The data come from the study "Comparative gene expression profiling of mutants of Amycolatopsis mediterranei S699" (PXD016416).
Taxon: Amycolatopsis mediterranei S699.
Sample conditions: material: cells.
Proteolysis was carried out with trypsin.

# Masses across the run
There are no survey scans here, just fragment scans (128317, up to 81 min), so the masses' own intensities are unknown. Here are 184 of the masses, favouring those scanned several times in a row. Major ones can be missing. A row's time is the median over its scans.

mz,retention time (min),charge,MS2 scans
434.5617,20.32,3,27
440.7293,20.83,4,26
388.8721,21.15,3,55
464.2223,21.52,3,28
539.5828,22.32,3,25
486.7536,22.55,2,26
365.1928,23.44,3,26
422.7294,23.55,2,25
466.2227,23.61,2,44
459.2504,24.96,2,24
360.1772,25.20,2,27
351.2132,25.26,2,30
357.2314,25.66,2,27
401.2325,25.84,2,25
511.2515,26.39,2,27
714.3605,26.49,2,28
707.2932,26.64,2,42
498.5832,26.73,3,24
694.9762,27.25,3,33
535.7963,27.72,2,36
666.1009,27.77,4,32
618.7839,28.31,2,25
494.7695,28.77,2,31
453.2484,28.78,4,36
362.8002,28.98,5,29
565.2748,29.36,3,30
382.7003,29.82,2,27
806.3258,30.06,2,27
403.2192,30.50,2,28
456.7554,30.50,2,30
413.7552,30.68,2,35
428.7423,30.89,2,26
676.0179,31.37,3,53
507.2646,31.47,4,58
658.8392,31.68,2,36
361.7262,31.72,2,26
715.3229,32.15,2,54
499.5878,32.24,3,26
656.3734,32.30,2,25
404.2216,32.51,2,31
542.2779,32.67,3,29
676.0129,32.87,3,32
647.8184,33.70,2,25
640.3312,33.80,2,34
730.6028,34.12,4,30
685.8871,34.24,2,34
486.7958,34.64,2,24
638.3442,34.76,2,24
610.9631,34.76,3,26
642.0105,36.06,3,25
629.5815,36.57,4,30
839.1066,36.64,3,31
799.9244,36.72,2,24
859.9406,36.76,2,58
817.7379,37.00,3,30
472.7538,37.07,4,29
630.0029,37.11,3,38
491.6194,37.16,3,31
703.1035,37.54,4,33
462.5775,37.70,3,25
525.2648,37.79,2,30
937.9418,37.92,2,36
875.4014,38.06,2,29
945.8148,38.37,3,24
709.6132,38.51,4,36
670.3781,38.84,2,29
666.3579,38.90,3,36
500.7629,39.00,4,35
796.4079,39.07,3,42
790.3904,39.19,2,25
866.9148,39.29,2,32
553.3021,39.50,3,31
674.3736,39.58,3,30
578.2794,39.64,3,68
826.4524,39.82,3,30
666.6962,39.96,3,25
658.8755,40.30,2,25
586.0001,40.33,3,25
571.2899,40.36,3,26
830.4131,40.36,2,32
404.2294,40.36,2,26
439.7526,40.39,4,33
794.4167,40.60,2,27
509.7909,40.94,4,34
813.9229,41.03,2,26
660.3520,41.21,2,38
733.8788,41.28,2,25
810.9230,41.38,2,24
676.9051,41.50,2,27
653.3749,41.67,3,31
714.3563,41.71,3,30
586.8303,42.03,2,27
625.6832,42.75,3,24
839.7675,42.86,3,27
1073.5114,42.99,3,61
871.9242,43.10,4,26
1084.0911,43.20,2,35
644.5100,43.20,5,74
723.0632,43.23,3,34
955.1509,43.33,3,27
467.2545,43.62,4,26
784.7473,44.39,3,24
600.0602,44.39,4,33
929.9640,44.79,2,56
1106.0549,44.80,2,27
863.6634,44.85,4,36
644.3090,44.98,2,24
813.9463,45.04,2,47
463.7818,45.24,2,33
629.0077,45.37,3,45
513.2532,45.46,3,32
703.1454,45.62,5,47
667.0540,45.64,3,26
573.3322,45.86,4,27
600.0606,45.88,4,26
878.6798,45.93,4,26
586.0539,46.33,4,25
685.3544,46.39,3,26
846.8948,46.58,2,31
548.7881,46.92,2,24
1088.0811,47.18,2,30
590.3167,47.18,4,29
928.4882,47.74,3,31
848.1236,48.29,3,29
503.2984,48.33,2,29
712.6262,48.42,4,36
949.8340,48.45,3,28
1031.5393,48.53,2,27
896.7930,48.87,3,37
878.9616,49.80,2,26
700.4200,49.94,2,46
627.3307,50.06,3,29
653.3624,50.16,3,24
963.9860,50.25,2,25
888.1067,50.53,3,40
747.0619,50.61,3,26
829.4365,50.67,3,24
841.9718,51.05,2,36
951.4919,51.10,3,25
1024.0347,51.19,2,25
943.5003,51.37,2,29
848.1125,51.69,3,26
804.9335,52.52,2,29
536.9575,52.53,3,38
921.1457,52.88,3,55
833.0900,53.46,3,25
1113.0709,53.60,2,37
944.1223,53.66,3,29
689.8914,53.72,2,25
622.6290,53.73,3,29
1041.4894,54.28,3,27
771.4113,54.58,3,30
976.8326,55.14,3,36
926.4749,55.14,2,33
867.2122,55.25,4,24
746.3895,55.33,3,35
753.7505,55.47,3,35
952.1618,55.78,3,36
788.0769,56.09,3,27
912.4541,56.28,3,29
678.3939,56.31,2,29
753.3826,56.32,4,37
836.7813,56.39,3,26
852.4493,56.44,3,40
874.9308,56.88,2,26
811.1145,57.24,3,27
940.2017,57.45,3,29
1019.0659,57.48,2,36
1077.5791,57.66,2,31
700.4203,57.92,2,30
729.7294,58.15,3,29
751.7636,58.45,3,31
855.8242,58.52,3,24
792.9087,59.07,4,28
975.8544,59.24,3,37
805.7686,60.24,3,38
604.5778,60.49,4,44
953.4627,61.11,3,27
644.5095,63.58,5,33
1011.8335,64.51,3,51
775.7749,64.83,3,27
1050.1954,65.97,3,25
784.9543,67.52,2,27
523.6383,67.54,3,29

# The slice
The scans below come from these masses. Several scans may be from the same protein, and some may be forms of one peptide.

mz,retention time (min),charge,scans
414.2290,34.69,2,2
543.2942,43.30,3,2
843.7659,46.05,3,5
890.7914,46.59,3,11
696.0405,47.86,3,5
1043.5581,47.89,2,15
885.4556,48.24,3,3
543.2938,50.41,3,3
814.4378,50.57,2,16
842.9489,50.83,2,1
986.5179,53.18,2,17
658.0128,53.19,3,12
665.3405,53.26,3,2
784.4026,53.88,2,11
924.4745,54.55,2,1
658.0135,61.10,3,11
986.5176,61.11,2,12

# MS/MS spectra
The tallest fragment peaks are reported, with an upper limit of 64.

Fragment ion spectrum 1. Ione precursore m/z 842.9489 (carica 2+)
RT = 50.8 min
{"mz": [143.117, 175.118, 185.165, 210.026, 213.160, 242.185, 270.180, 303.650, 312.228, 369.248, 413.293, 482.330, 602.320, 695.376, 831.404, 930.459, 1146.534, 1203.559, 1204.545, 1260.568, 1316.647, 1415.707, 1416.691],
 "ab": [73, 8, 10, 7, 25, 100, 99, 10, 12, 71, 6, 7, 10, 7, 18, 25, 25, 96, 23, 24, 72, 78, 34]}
Putative IDs:
  (cam)-IVVLGSEVNDEIANR | moderate, 65%
From: ATP-dependent Clp protease proteolytic subunit (clpP, A0A9R0UC01), if the peptide is right
Fragment assignments:
a(1) 143.117
y(1) 175.118
VL-CO internal 185.165
VL internal 213.160
a(2) 242.185
b(2) 270.180
VVL internal 312.228
b(3) 369.248
b(4) 482.330
y(5) 602.320
y(8) 930.459
y(10) 1146.534
y(11) 1203.559
y(12) 1316.647
y(13) 1415.707

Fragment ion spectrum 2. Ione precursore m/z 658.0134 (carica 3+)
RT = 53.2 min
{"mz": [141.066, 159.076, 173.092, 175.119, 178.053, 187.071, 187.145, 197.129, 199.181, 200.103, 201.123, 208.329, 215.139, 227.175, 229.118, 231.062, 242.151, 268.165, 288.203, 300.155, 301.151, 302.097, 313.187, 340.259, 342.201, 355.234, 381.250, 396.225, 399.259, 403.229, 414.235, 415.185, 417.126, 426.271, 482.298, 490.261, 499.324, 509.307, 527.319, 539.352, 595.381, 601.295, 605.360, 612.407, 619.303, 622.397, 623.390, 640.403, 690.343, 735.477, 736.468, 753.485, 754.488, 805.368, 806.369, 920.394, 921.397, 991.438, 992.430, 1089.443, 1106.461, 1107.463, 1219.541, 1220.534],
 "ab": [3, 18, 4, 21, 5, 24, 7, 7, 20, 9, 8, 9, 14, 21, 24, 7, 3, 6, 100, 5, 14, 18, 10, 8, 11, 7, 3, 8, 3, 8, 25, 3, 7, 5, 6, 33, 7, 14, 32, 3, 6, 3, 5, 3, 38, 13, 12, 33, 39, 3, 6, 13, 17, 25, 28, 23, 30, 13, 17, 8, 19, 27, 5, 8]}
Putative IDs:
  ITAQLLLLDADDAESDIR | very high, 99%
From: ATP-dependent Clp protease proteolytic subunit (clpP, A0A9R0UC01)
Fragment assignments:
DA-CO internal 159.076
TA internal 173.092
y(1) 175.119
DA internal 187.071
a(2) 187.145
b(2)-H2O 197.129
LL-CO internal 199.181
AQ internal 200.103
LD-CO internal 201.123
b(2) 215.139
LL internal 227.175
LD internal 229.118
DD internal 231.062
QL internal 242.151
b(3)-H2O 268.165
y(2) 288.203
LDA internal 300.155
y(5)-H2O(2+) 301.151
DAD internal 302.097
AQL internal 313.187
LLL internal 340.259
LLD internal 342.201
QLL internal 355.234
b(4)-H2O 396.225
y(3) 403.229
b(4) 414.235
LDAD internal 415.185
DADD internal 417.126
AQLL internal 426.271
y(4) 490.261
a(5) 499.324
b(5)-H2O 509.307
b(5) 527.319
y(5)-H2O 601.295
a(6) 612.407
y(5) 619.303
b(6)-H2O 622.397
b(6) 640.403
y(6) 690.343
b(7)-H2O 735.477
b(7) 753.485
y(7) 805.368
y(8) 920.394
y(9) 991.438
y(10) 1106.461
y(11) 1219.541

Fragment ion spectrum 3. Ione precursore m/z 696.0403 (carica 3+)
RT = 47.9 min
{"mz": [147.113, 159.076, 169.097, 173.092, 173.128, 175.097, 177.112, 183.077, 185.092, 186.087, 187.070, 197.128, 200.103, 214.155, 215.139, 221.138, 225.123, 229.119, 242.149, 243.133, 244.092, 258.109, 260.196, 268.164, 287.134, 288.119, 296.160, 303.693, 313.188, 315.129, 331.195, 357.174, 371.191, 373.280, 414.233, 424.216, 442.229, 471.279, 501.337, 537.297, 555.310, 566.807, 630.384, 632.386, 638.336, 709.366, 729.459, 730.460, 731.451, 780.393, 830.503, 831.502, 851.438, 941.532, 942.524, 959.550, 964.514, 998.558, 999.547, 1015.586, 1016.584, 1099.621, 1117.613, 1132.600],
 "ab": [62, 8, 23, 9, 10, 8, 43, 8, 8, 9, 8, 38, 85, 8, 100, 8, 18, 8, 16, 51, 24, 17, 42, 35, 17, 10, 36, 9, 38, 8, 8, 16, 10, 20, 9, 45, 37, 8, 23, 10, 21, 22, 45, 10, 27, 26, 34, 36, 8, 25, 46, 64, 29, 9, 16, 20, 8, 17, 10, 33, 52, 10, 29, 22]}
Putative IDs:
  ELAQITADQTGQTVEQIIK | very high, 99%
From: ATP-dependent Clp protease proteolytic subunit (clpP, A0A9R0UC01)
Fragment assignments:
y(1) 147.113
TG internal 159.076
TA internal 173.092
GQ internal 186.087
AD internal 187.070
AQ internal 200.103
QI-CO internal 214.155
a(2) 215.139
b(2)-H2O 225.123
VE internal 229.119
QI internal 242.149
b(2) 243.133
DQ internal 244.092
EQ internal 258.109
y(2) 260.196
QTG internal 287.134
TAD internal 288.119
b(3)-H2O 296.160
LAQ internal 313.188
ADQ internal 315.129
VEQ internal 357.174
EQI internal 371.191
y(3) 373.280
a(4) 414.233
b(4)-H2O 424.216
b(4) 442.229
y(4) 501.337
b(5)-H2O 537.297
b(5) 555.310
y(5) 630.384
y(6) 729.459
y(7) 830.503
y(8)-NH3 941.532
y(9)-NH3 998.558
y(9) 1015.586
y(10)-NH3 1099.621

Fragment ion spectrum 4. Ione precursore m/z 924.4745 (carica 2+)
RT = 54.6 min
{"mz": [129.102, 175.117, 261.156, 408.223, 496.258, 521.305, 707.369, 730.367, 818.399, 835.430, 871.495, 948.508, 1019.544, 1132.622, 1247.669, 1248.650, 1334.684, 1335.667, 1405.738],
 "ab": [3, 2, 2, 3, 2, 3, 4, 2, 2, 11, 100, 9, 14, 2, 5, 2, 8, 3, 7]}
Putative IDs:
  AGVGGTASDIAIQADLFNK | very high, 99%
From: ATP-dependent Clp protease proteolytic subunit (clpP, A0A9R0UC01)
Fragment assignments:
y(1)-H2O 129.102
y(2) 261.156
y(3) 408.223
b(7)-H2O 496.258
y(4) 521.305
y(6) 707.369
y(7)-NH3 818.399
y(7) 835.430
y(8) 948.508
y(9) 1019.544
y(10) 1132.622
y(11) 1247.669
y(12) 1334.684
y(13) 1405.738

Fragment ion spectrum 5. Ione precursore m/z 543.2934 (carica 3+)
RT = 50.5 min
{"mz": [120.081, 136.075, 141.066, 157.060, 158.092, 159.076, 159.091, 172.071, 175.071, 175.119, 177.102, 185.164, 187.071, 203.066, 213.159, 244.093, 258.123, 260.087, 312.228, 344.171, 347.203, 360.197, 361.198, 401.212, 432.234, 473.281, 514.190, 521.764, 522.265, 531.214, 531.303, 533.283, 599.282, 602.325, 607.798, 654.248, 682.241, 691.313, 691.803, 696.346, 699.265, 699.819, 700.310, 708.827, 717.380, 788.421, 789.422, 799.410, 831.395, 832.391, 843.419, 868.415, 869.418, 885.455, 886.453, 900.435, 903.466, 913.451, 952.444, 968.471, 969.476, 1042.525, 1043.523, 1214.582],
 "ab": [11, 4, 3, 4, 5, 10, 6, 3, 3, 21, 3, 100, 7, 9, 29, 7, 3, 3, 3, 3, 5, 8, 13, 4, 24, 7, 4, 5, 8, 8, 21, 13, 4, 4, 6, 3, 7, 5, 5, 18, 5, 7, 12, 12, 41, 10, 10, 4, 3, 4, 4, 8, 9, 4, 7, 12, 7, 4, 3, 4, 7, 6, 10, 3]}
Putative IDs:
  IVVLGSEVNDEIANR | very high, 99%
From: ATP-dependent Clp protease proteolytic subunit (clpP, A0A9R0UC01)
Fragment assignments:
y(1)-NH3 158.092
y(1) 175.119
a(2) 185.164
b(2) 213.159
b(3) 312.228
y(3) 360.197
y(4) 473.281
y(5) 602.325
y(7) 831.395

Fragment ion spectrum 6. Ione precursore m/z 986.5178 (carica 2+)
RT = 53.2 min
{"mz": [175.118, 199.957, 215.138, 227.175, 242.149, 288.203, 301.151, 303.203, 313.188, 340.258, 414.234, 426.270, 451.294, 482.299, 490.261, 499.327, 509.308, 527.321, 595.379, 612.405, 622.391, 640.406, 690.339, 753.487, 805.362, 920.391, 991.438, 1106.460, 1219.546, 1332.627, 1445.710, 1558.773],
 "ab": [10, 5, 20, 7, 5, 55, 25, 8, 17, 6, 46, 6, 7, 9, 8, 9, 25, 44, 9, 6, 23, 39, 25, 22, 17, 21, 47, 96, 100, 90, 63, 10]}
Same neutral mass as scan 2, at another charge and at about the same time. Recurring here: scan 2's y(2), y(4), y(6), y(7), y(8), y(9), y(10) and y(11).
Putative IDs:
  ITAQLLLLDADDAESDIR | very high, 99%
From: ATP-dependent Clp protease proteolytic subunit (clpP, A0A9R0UC01)
Fragment assignments:
y(1) 175.118
b(2) 215.138
LL internal 227.175
QL internal 242.149
y(2) 288.203
TAQ internal 301.151
AQL internal 313.188
LLL internal 340.258
b(4) 414.234
AQLL internal 426.270
y(4) 490.261
a(5) 499.327
b(5)-H2O 509.308
b(5) 527.321
a(6) 612.405
b(6)-H2O 622.391
b(6) 640.406
y(6) 690.339
b(7) 753.487
y(7) 805.362
y(8) 920.391
y(9) 991.438
y(10) 1106.460
y(11) 1219.546
y(12) 1332.627
y(13) 1445.710
y(14) 1558.773

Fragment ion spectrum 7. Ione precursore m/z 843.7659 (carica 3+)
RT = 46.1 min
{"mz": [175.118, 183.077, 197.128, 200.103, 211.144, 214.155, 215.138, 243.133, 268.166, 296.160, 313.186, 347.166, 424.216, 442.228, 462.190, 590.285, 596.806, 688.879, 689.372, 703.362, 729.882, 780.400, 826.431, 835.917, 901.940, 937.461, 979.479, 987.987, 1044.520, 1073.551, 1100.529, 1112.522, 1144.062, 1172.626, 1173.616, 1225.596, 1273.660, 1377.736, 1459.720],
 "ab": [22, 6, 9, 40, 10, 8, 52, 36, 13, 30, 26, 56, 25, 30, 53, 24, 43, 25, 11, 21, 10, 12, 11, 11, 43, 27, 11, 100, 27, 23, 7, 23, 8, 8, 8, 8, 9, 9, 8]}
Compared with scan 3, the neutral mass is about 443.18 Da heavier. Shared peaks include scan 3's b(2) and b(4). Moved by the same mass: that scan's y(1) to 590.285 (y(5) here), y(2) to 703.362 (y(6) here), y(5) to 1073.551 (y(9) here), y(6) to 1172.626 (y(10) here), y(7) to 1273.660 (y(11) here).
Putative IDs:
  ELAQITADQTGQTVEQIIKDGDR | very high, 99%
From: ATP-dependent Clp protease proteolytic subunit (clpP, A0A9R0UC01)
Fragment assignments:
y(1) 175.118
AQ internal 200.103
a(2) 215.138
b(2) 243.133
b(3)-H2O 296.160
LAQ internal 313.186
y(3) 347.166
b(4)-H2O 424.216
b(4) 442.228
y(4) 462.190
y(5) 590.285
y(6) 703.362
y(13)(2+) 729.882
y(14)(2+) 780.400
y(15)-NH3(2+) 835.917
y(16)(2+) 901.940
y(17)(2+) 937.461
y(18)-NH3(2+) 979.479
y(18)(2+) 987.987
y(19)(2+) 1044.520
y(9) 1073.551
y(21)(2+) 1144.062
y(10) 1172.626
y(11) 1273.660

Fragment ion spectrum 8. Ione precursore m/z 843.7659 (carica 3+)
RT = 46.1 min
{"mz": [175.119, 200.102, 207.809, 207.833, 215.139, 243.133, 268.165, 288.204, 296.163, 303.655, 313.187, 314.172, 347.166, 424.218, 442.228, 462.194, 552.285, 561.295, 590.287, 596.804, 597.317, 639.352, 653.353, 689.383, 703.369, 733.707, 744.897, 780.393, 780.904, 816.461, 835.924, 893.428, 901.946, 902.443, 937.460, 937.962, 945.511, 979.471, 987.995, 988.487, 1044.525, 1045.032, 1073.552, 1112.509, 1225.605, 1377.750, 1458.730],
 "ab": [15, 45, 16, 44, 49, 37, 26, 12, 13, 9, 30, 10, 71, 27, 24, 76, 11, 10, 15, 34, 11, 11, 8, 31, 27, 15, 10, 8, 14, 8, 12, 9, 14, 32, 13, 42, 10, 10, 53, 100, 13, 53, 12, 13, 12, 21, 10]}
Same precursor as scan 7 and at about the same time. The peaks in common include scan 7's y(5), y(6), y(9), y(14)(2+), y(16)(2+), y(17)(2+), y(18)(2+) and y(19)(2+).
Putative IDs:
  ELAQITADQTGQTVEQIIKDGDR | very high, 99%
From: ATP-dependent Clp protease proteolytic subunit (clpP, A0A9R0UC01)
Fragment assignments:
y(1) 175.119
AQ internal 200.102
a(2) 215.139
b(2) 243.133
b(3)-H2O 296.163
LAQ internal 313.187
b(3) 314.172
y(3) 347.166
b(4)-H2O 424.218
b(4) 442.228
y(4) 462.194
y(5) 590.287
y(6) 703.369
y(14)(2+) 780.393
y(7) 816.461
y(15)-NH3(2+) 835.924
y(16)-NH3(2+) 893.428
y(16)(2+) 901.946
y(17)(2+) 937.460
y(18)-NH3(2+) 979.471
y(18)(2+) 987.995
y(19)(2+) 1044.525
y(9) 1073.552
y(13) 1458.730

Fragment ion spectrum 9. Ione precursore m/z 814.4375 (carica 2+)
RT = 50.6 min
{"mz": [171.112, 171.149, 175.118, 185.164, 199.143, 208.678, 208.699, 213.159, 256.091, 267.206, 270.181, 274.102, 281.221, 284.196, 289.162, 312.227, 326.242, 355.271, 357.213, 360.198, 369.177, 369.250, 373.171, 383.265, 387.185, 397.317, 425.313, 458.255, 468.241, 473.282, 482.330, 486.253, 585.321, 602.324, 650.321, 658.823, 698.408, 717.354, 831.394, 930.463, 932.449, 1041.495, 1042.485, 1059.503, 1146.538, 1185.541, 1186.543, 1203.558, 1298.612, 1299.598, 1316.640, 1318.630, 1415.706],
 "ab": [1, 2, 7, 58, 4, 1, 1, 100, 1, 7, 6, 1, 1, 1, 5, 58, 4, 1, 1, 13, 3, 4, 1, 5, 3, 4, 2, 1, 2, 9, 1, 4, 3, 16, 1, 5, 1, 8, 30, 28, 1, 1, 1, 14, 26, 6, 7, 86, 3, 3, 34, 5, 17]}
Same neutral mass as scan 5, in a different charge state and at about the same time. Recurring here: scan 5's b(2), b(3), y(1), y(3), y(4), y(5) and y(7).
Putative IDs:
  IVVLGSEVNDEIANR | very high, 99%
From: ATP-dependent Clp protease proteolytic subunit (clpP, A0A9R0UC01)
Fragment assignments:
LG internal 171.112
VV-CO internal 171.149
y(1) 175.118
a(2) 185.164
VV internal 199.143
b(2) 213.159
GSE-H2O internal 256.091
VLG internal 270.181
GSE internal 274.102
y(2) 289.162
b(3) 312.227
VLGS internal 357.213
y(3) 360.198
VVLG internal 369.250
GSEV internal 373.171
LGSE internal 387.185
a(4) 397.317
b(4) 425.313
y(4) 473.282
b(5) 482.330
y(5) 602.324
y(12)(2+) 658.823
b(7) 698.408
y(6) 717.354
y(7) 831.394
y(8) 930.463
y(9)-H2O 1041.495
y(9)-NH3 1042.485
y(9) 1059.503
y(10) 1146.538
y(11)-H2O 1185.541
y(11)-H2O 13C 1186.543
y(11) 1203.558
y(12) 1316.640
y(13) 1415.706

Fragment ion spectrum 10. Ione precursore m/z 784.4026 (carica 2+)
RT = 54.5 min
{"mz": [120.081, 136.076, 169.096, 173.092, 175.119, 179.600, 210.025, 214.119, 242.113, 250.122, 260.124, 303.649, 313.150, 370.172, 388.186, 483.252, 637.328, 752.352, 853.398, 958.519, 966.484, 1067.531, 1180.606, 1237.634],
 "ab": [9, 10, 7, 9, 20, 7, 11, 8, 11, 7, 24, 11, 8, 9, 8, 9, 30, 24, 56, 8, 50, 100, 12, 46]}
Putative IDs:
  TGTAGLTLTDSVFER | very high, 99%
From: ATP-dependent Clp protease proteolytic subunit (clpP, A0A9R0UC01)
Fragment assignments:
imm F 120.081
TA internal 173.092
y(1) 175.119
b(3)-H2O 242.113
b(3) 260.124
b(4)-H2O 313.150
b(5)-H2O 370.172
b(5) 388.186
b(6)-H2O 483.252
y(5) 637.328
y(6) 752.352
y(7) 853.398
y(8) 966.484
y(9) 1067.531
y(10) 1180.606
y(11) 1237.634

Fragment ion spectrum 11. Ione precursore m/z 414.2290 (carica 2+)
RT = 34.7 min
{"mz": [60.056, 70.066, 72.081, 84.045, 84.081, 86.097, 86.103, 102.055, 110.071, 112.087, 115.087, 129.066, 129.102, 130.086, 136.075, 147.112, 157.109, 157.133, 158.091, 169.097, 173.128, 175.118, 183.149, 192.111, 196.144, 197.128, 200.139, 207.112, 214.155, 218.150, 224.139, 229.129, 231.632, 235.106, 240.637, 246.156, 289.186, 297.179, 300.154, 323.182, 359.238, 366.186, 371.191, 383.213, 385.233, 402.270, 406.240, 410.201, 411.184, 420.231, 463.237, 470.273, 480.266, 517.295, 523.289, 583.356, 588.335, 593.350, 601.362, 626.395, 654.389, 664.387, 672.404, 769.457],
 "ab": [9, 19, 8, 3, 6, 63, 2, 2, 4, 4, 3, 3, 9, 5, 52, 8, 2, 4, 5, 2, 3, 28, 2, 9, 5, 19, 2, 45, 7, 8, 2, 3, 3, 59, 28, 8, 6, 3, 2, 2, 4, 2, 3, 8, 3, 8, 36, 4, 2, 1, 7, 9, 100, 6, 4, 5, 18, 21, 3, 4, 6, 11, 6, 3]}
Putative IDs:
  YALPHAR | very high, 99%
From: ATP-dependent Clp protease proteolytic subunit (clpP, A0A9R0UC01)
Fragment assignments:
imm P 70.066
imm L/I 86.097
imm H 110.071
imm R-NH3 112.087
imm Y 136.075
y(1)-H2O 157.109
y(1)-NH3 158.091
y(1) 175.118
a(2) 207.112
y(2)-NH3 229.129
b(2) 235.106
y(4)(2+) 240.637
y(2) 246.156
y(5)(2+) 297.179
y(3)-NH3 366.186
y(3) 383.213
y(4)-NH3 463.237
y(4) 480.266
y(5) 593.350
y(6) 664.387

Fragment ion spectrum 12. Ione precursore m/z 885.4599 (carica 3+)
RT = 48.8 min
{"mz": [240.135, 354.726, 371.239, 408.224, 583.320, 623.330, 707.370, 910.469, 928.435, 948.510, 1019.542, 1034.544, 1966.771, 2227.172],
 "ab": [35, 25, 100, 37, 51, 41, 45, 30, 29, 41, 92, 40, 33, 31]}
Compared with scan 4, the neutral mass is about 806.42 Da heavier. Recurring here: that scan's y(3), y(6), y(8) and y(9).
Putative IDs:
  ILMHQPSAGVGGTASDIAIQADLFNK | high, 90%
From: ATP-dependent Clp protease proteolytic subunit (clpP, A0A9R0UC01)
Fragment assignments:
y(3) 408.224
b(5) 623.330
y(6) 707.370
b(19)(2+) 910.469
y(8) 948.510
y(9) 1019.542
b(10) 1034.544

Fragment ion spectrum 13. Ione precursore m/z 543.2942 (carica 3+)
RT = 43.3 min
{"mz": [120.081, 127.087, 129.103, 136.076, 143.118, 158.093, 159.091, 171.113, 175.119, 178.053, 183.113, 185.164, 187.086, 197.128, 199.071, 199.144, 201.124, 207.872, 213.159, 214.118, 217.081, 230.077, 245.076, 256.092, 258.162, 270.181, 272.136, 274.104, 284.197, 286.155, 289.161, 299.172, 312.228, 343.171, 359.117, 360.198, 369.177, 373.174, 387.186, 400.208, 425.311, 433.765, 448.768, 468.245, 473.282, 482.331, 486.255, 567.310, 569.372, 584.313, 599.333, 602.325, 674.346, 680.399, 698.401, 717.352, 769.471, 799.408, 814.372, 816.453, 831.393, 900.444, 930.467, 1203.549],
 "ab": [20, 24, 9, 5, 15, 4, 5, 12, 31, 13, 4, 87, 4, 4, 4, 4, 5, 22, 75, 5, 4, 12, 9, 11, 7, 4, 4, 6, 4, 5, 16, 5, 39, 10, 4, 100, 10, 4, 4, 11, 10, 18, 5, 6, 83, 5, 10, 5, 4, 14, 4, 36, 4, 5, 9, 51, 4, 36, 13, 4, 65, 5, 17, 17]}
The same neutral mass as scan 9, in a different charge state, but 7 min earlier. Recurring here: scan 9's y(2), y(3), y(4), y(5), y(6), y(7), y(8) and y(11).
Putative IDs:
  IVVLGSEVNDEIANR | very high, 99%
From: ATP-dependent Clp protease proteolytic subunit (clpP, A0A9R0UC01)
Fragment assignments:
LG-CO internal 143.118
y(1)-NH3 158.093
LG internal 171.113
y(1) 175.119
a(2) 185.164
SE-H2O internal 199.071
VV internal 199.144
b(2) 213.159
VN internal 214.118
SE internal 217.081
ND internal 230.077
DE internal 245.076
GSE-H2O internal 256.092
VLG internal 270.181
y(2)-NH3 272.136
GSE internal 274.104
y(2) 289.161
IAN internal 299.172
b(3) 312.228
y(3)-NH3 343.171
NDE internal 359.117
y(3) 360.198
LGSE internal 387.186
b(4) 425.311
y(4) 473.282
b(5) 482.331
y(5)-H2O 584.313
y(5) 602.325
b(7)-H2O 680.399
b(7) 698.401
y(6) 717.352
y(7)-NH3 814.372
y(7) 831.393
y(8) 930.467
y(11) 1203.549

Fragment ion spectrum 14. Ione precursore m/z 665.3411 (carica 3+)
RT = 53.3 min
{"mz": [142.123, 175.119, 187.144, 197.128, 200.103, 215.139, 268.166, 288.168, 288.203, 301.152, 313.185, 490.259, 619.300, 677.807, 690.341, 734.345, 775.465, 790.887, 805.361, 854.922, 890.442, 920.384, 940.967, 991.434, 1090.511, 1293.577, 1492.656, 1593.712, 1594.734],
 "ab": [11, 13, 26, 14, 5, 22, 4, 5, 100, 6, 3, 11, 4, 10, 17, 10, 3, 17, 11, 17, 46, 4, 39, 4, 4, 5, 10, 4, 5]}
Compared with scan 6, the neutral mass is about 21.98 Da heavier. The peaks in common include scan 6's b(2), y(1), y(2), y(4), y(6), y(7), y(8) and y(9).
Putative IDs:
  ITAQLLLLDADDAESDIR and a sodium ion in place of a proton (+21.982 Da), position not fixed by the fragments | high, 90%
From: ATP-dependent Clp protease proteolytic subunit (clpP, A0A9R0UC01)
Fragment assignments:
y(1) 175.119
a(2) 187.144
b(2)-H2O 197.128
AQ internal 200.103
b(2) 215.139
b(3)-H2O 268.166
y(2) 288.203
y(5)-H2O(2+) 301.152
AQL internal 313.185
y(4) 490.259
y(5) 619.300
y(12)(2+) 677.807
y(6) 690.341
y(13)(2+) 734.345
y(14)(2+) 790.887
y(7) 805.361
y(15)(2+) 854.922
y(16)(2+) 890.442
y(8) 920.384
y(17)(2+) 940.967
y(9) 991.434

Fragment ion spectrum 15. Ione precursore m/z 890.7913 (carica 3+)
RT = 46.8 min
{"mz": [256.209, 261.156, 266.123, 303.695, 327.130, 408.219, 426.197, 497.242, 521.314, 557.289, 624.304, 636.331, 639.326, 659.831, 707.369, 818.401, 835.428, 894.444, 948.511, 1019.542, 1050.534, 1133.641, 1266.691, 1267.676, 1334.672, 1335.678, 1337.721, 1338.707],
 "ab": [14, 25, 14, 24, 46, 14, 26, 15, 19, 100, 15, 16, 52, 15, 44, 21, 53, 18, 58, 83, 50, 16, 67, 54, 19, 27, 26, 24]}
Relative to scan 12, this peptide measures about 15.99 Da heavier. Recurring here: scan 12's y(3), y(6), y(8) and y(9). Shifted by that mass: scan 12's b(5) to 639.326, b(10) to 1050.534.
Putative IDs:
  ILM(ox)HQPSAGVGGTASDIAIQADLFNK | high, 90%
From: ATP-dependent Clp protease proteolytic subunit (clpP, A0A9R0UC01)
Fragment assignments:
y(2) 261.156
HQ internal 266.123
y(3) 408.219
b(13)-H2O(2+) 624.304
y(5) 636.331
b(5) 639.326
b(14)-H2O(2+) 659.831
y(6) 707.369
y(7)-NH3 818.401
y(7) 835.428
b(8) 894.444
y(8) 948.511
y(9) 1019.542
b(10) 1050.534
y(12) 1334.672
precursor(2+) 1335.678

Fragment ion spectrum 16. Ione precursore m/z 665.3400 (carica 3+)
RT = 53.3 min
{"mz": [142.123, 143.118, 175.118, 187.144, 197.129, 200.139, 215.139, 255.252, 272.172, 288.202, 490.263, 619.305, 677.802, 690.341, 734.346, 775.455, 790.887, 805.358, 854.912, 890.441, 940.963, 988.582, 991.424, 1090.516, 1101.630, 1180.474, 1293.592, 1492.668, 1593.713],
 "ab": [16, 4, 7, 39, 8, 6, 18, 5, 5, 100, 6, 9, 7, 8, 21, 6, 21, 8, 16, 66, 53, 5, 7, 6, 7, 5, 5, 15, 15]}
The same precursor as scan 14 and at about the same time. The peaks in common include that scan's y(7), y(9), y(12)(2+), y(13)(2+), y(14)(2+), y(15)(2+), y(16)(2+) and y(17)(2+).
Putative IDs:
  ITAQLLLLDADDAESDIR, carrying a sodium ion in place of a proton (+21.982 Da) at an undetermined site | high, 90%
From: ATP-dependent Clp protease proteolytic subunit (clpP, A0A9R0UC01)
Fragment assignments:
y(1) 175.118
a(2) 187.144
b(2)-H2O 197.129
b(2) 215.139
y(2) 288.202
y(4) 490.263
y(5) 619.305
y(12)(2+) 677.802
y(6) 690.341
y(13)(2+) 734.346
y(14)(2+) 790.887
y(7) 805.358
y(15)(2+) 854.912
y(16)(2+) 890.441
y(17)(2+) 940.963
y(9) 991.424

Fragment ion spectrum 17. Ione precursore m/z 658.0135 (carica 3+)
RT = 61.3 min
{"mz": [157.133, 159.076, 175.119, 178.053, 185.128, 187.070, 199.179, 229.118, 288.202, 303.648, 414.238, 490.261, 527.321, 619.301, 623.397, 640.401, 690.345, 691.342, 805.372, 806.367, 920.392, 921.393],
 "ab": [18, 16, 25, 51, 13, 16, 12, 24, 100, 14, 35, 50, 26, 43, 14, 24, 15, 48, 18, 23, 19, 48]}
The same precursor as scan 2, but 8 min later. The peaks in common include that scan's b(6), y(1), y(2), y(4), y(5), y(6), y(7) and y(8).
Putative IDs:
  ITAQLLLLDADDAESDIR | very high, 99%
From: ATP-dependent Clp protease proteolytic subunit (clpP, A0A9R0UC01)
Fragment assignments:
DA-CO internal 159.076
y(1) 175.119
DA internal 187.070
LD internal 229.118
y(2) 288.202
b(4) 414.238
y(4) 490.261
b(5) 527.321
y(5) 619.301
b(6) 640.401
y(6) 690.345
y(7) 805.372
y(8) 920.392

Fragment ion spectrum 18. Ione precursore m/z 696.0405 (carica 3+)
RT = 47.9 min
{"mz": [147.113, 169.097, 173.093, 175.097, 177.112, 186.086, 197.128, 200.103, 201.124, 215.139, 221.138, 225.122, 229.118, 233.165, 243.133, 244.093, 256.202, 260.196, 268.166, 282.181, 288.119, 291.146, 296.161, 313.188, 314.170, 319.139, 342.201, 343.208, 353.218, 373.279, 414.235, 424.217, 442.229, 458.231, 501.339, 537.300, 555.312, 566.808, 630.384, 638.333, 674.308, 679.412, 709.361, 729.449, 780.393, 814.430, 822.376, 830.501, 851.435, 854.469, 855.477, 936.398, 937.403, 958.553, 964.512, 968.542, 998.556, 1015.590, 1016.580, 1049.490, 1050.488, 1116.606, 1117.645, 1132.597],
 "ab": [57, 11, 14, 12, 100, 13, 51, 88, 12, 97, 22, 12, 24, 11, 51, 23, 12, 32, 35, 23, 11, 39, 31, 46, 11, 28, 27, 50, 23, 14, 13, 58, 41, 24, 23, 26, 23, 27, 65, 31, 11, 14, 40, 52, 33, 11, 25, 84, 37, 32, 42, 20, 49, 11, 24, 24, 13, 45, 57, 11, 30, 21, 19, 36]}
The same precursor as scan 3 and at about the same time. Shared peaks include scan 3's b(5), y(1), y(2), y(3), y(4), y(5), y(6) and y(7).
Putative IDs:
  ELAQITADQTGQTVEQIIK | very high, 99%
From: ATP-dependent Clp protease proteolytic subunit (clpP, A0A9R0UC01)
Fragment assignments:
y(1) 147.113
a(2) 215.139
b(2)-H2O 225.122
b(2) 243.133
y(2) 260.196
TAD internal 288.119
b(3)-H2O 296.161
LAQ internal 313.188
b(3) 314.170
y(3) 373.279
a(4) 414.235
b(4)-H2O 424.217
b(4) 442.229
y(4) 501.339
b(5)-H2O 537.300
b(5) 555.312
y(5) 630.384
y(6) 729.449
y(15)-NH3(2+) 814.430
y(7) 830.501
y(8) 958.553
y(9)-NH3 998.556
Another precursor seems to contribute: IDIIDFSEDPAR (2+, m/z 695.85): b(2) 229.118, b(3) 342.201, y(3) 343.208, y(6) 674.308, y(8) 936.398, y(9) 1049.490

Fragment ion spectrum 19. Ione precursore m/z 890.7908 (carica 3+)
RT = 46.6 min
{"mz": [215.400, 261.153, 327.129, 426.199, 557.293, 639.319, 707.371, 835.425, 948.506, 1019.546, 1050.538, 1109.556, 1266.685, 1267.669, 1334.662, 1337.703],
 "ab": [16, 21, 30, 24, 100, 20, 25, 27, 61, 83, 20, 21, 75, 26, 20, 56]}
Same precursor as scan 15 and at about the same time. Recurring here: that scan's b(5), b(10), y(2), y(6), y(7), y(8), y(9) and y(12).
Putative IDs:
  ILM(ox)HQPSAGVGGTASDIAIQADLFNK | high, 90%
From: ATP-dependent Clp protease proteolytic subunit (clpP, A0A9R0UC01)
Fragment assignments:
y(2) 261.153
b(5) 639.319
y(6) 707.371
y(7) 835.425
y(8) 948.506
y(9) 1019.546
b(10) 1050.538
y(12) 1334.662

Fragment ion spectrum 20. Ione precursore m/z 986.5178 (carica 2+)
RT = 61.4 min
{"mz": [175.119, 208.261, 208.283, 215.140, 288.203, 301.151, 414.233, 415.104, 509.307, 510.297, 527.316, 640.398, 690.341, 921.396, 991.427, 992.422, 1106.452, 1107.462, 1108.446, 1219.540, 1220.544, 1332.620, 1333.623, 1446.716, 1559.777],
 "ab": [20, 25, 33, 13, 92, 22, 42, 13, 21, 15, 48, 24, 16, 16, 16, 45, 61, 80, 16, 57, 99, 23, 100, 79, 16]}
Same precursor as scan 6, but 8 min later. The peaks in common include scan 6's b(6), y(1), y(2), y(6), y(9), y(10), y(11) and y(12).
Putative IDs:
  ITAQLLLLDADDAESDIR | very high, 99%
From: ATP-dependent Clp protease proteolytic subunit (clpP, A0A9R0UC01)
Fragment assignments:
y(1) 175.119
b(2) 215.140
y(2) 288.203
TAQ internal 301.151
b(4) 414.233
b(5)-H2O 509.307
b(5)-NH3 510.297
b(5) 527.316
b(6) 640.398
y(6) 690.341
y(9) 991.427
y(10) 1106.452
y(10) 13C 1107.462
y(11) 1219.540
y(12) 1332.620

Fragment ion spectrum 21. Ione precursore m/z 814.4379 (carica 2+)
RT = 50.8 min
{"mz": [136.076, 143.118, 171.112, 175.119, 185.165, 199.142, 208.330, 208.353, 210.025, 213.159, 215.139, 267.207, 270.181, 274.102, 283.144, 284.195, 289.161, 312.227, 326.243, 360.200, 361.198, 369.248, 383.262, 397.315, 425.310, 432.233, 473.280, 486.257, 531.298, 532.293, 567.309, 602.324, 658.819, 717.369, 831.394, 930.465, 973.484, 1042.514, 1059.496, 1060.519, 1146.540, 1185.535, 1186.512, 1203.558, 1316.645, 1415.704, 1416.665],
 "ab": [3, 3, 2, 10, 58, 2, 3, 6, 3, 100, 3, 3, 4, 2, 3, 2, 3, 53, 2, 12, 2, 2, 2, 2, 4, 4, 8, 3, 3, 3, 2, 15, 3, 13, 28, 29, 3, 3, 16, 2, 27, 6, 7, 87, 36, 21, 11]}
Same neutral mass as scan 13, at another charge, but 8 min later. Recurring here: scan 13's y(1), y(2), y(3), y(4), y(5), y(7), y(8) and y(11).
Putative IDs:
  IVVLGSEVNDEIANR | very high, 99%
From: ATP-dependent Clp protease proteolytic subunit (clpP, A0A9R0UC01)
Fragment assignments:
LG-CO internal 143.118
LG internal 171.112
y(1) 175.119
a(2) 185.165
VV internal 199.142
b(2) 213.159
VLG internal 270.181
GSE internal 274.102
y(2) 289.161
b(3) 312.227
y(3) 360.200
VVLG internal 369.248
a(4) 397.315
b(4) 425.310
y(4) 473.280
y(5) 602.324
y(12)(2+) 658.819
y(7) 831.394
y(8) 930.465
y(9) 1059.496
y(10) 1146.540
y(11)-H2O 1185.535
y(11)-NH3 1186.512
y(11) 1203.558
y(12) 1316.645
y(13) 1415.704

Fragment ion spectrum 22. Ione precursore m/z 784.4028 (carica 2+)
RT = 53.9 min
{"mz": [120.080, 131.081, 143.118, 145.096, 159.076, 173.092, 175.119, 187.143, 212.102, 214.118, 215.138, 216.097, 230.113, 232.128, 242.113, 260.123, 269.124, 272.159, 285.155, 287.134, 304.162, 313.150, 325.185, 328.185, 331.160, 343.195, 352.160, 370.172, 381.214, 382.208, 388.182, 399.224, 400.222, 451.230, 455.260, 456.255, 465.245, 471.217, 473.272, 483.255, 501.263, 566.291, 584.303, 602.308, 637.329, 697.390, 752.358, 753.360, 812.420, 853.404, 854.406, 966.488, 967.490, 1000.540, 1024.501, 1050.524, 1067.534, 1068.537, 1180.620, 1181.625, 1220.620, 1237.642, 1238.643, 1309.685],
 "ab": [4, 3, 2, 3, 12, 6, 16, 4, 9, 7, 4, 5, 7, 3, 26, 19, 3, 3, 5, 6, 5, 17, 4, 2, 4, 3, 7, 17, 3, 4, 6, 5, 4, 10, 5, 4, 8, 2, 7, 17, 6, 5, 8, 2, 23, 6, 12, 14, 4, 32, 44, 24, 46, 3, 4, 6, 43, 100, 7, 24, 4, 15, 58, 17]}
The same precursor as scan 10. Recurring here: scan 10's y(1), y(5), y(6), y(7), y(8), y(9), y(10) and y(11).
Putative IDs:
  TGTAGLTLTDSVFER | very high, 99%
From: ATP-dependent Clp protease proteolytic subunit (clpP, A0A9R0UC01)
Fragment assignments:
imm F 120.080
a(2) 131.081
TA-CO internal 145.096
b(2) 159.076
TA internal 173.092
y(1) 175.119
LT-CO internal 187.143
GTA-H2O internal 212.102
LT internal 215.138
GTA internal 230.113
a(3) 232.128
b(3)-H2O 242.113
b(3) 260.123
GLT internal 272.159
y(2)-NH3 287.134
y(2) 304.162
b(4)-H2O 313.150
b(4) 331.160
TAGL internal 343.195
b(5)-H2O 370.172
b(5) 388.182
y(3) 451.230
a(6) 473.272
b(6)-H2O 483.255
b(6) 501.263
b(7)-H2O 584.303
b(7) 602.308
y(5) 637.329
b(8)-H2O 697.390
y(6) 752.358
y(7) 853.404
y(8) 966.488
y(9) 1067.534
y(10) 1180.620
y(11)-NH3 1220.620
y(11) 1237.642

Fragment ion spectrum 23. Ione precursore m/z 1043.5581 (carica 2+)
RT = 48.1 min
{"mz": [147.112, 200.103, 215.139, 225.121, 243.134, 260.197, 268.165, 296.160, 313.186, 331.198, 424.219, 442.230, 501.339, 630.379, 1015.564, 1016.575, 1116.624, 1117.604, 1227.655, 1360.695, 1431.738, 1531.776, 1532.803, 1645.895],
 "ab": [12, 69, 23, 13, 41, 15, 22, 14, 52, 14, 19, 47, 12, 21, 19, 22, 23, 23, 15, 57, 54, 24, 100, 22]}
The same neutral mass as scan 18, in a different charge state and at about the same time. Shared peaks include scan 18's b(2), b(4), y(1), y(2), y(4) and y(5).
Putative IDs:
  ELAQITADQTGQTVEQIIK | very high, 99%
From: ATP-dependent Clp protease proteolytic subunit (clpP, A0A9R0UC01)
Fragment assignments:
y(1) 147.112
AQ internal 200.103
a(2) 215.139
b(2)-H2O 225.121
b(2) 243.134
y(2) 260.197
b(3)-H2O 296.160
LAQ internal 313.186
b(4)-H2O 424.219
b(4) 442.230
y(4) 501.339
y(5) 630.379
y(9) 1015.564
y(9) 13C 1016.575
y(10) 1116.624
y(11)-NH3 1227.655
y(14) 1531.776

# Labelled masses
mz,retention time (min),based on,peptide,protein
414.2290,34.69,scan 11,YALPHAR,clpP
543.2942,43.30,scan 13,IVVLGSEVNDEIANR,clpP
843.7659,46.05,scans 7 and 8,ELAQITADQTGQTVEQIIKDGDR,clpP
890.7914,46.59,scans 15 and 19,ILM(ox)HQPSAGVGGTASDIAIQADLFNK,clpP
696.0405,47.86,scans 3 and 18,ELAQITADQTGQTVEQIIK,clpP
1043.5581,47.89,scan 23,ELAQITADQTGQTVEQIIK,clpP
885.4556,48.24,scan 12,ILMHQPSAGVGGTASDIAIQADLFNK,clpP
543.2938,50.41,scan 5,IVVLGSEVNDEIANR,clpP
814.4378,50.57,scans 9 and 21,IVVLGSEVNDEIANR,clpP
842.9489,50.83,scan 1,(cam)-IVVLGSEVNDEIANR (uncertain),"clpP, if the peptide is right"
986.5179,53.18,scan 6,ITAQLLLLDADDAESDIR,clpP
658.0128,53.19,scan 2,ITAQLLLLDADDAESDIR,clpP
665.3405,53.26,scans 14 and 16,"ITAQLLLLDADDAESDIR plus a sodium ion in place of a proton (+21.982 Da), site not determined",clpP
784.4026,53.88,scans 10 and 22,TGTAGLTLTDSVFER,clpP
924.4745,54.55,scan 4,AGVGGTASDIAIQADLFNK,clpP
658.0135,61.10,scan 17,ITAQLLLLDADDAESDIR,clpP
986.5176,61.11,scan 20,ITAQLLLLDADDAESDIR,clpP

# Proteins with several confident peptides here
- Scans 2, 3, 4, 5, 6, 7, 8, 9, 10, 11, 12, 13, 14, 15, 16, 17, 18, 19, 20, 21, 22 and 23: 8 peptides of ATP-dependent Clp protease proteolytic subunit (clpP, A0A9R0UC01). These scans cover residues 10-24, 30-62, 114-146 and 150-172 of its 201 residues. Scan 1 may belong here too.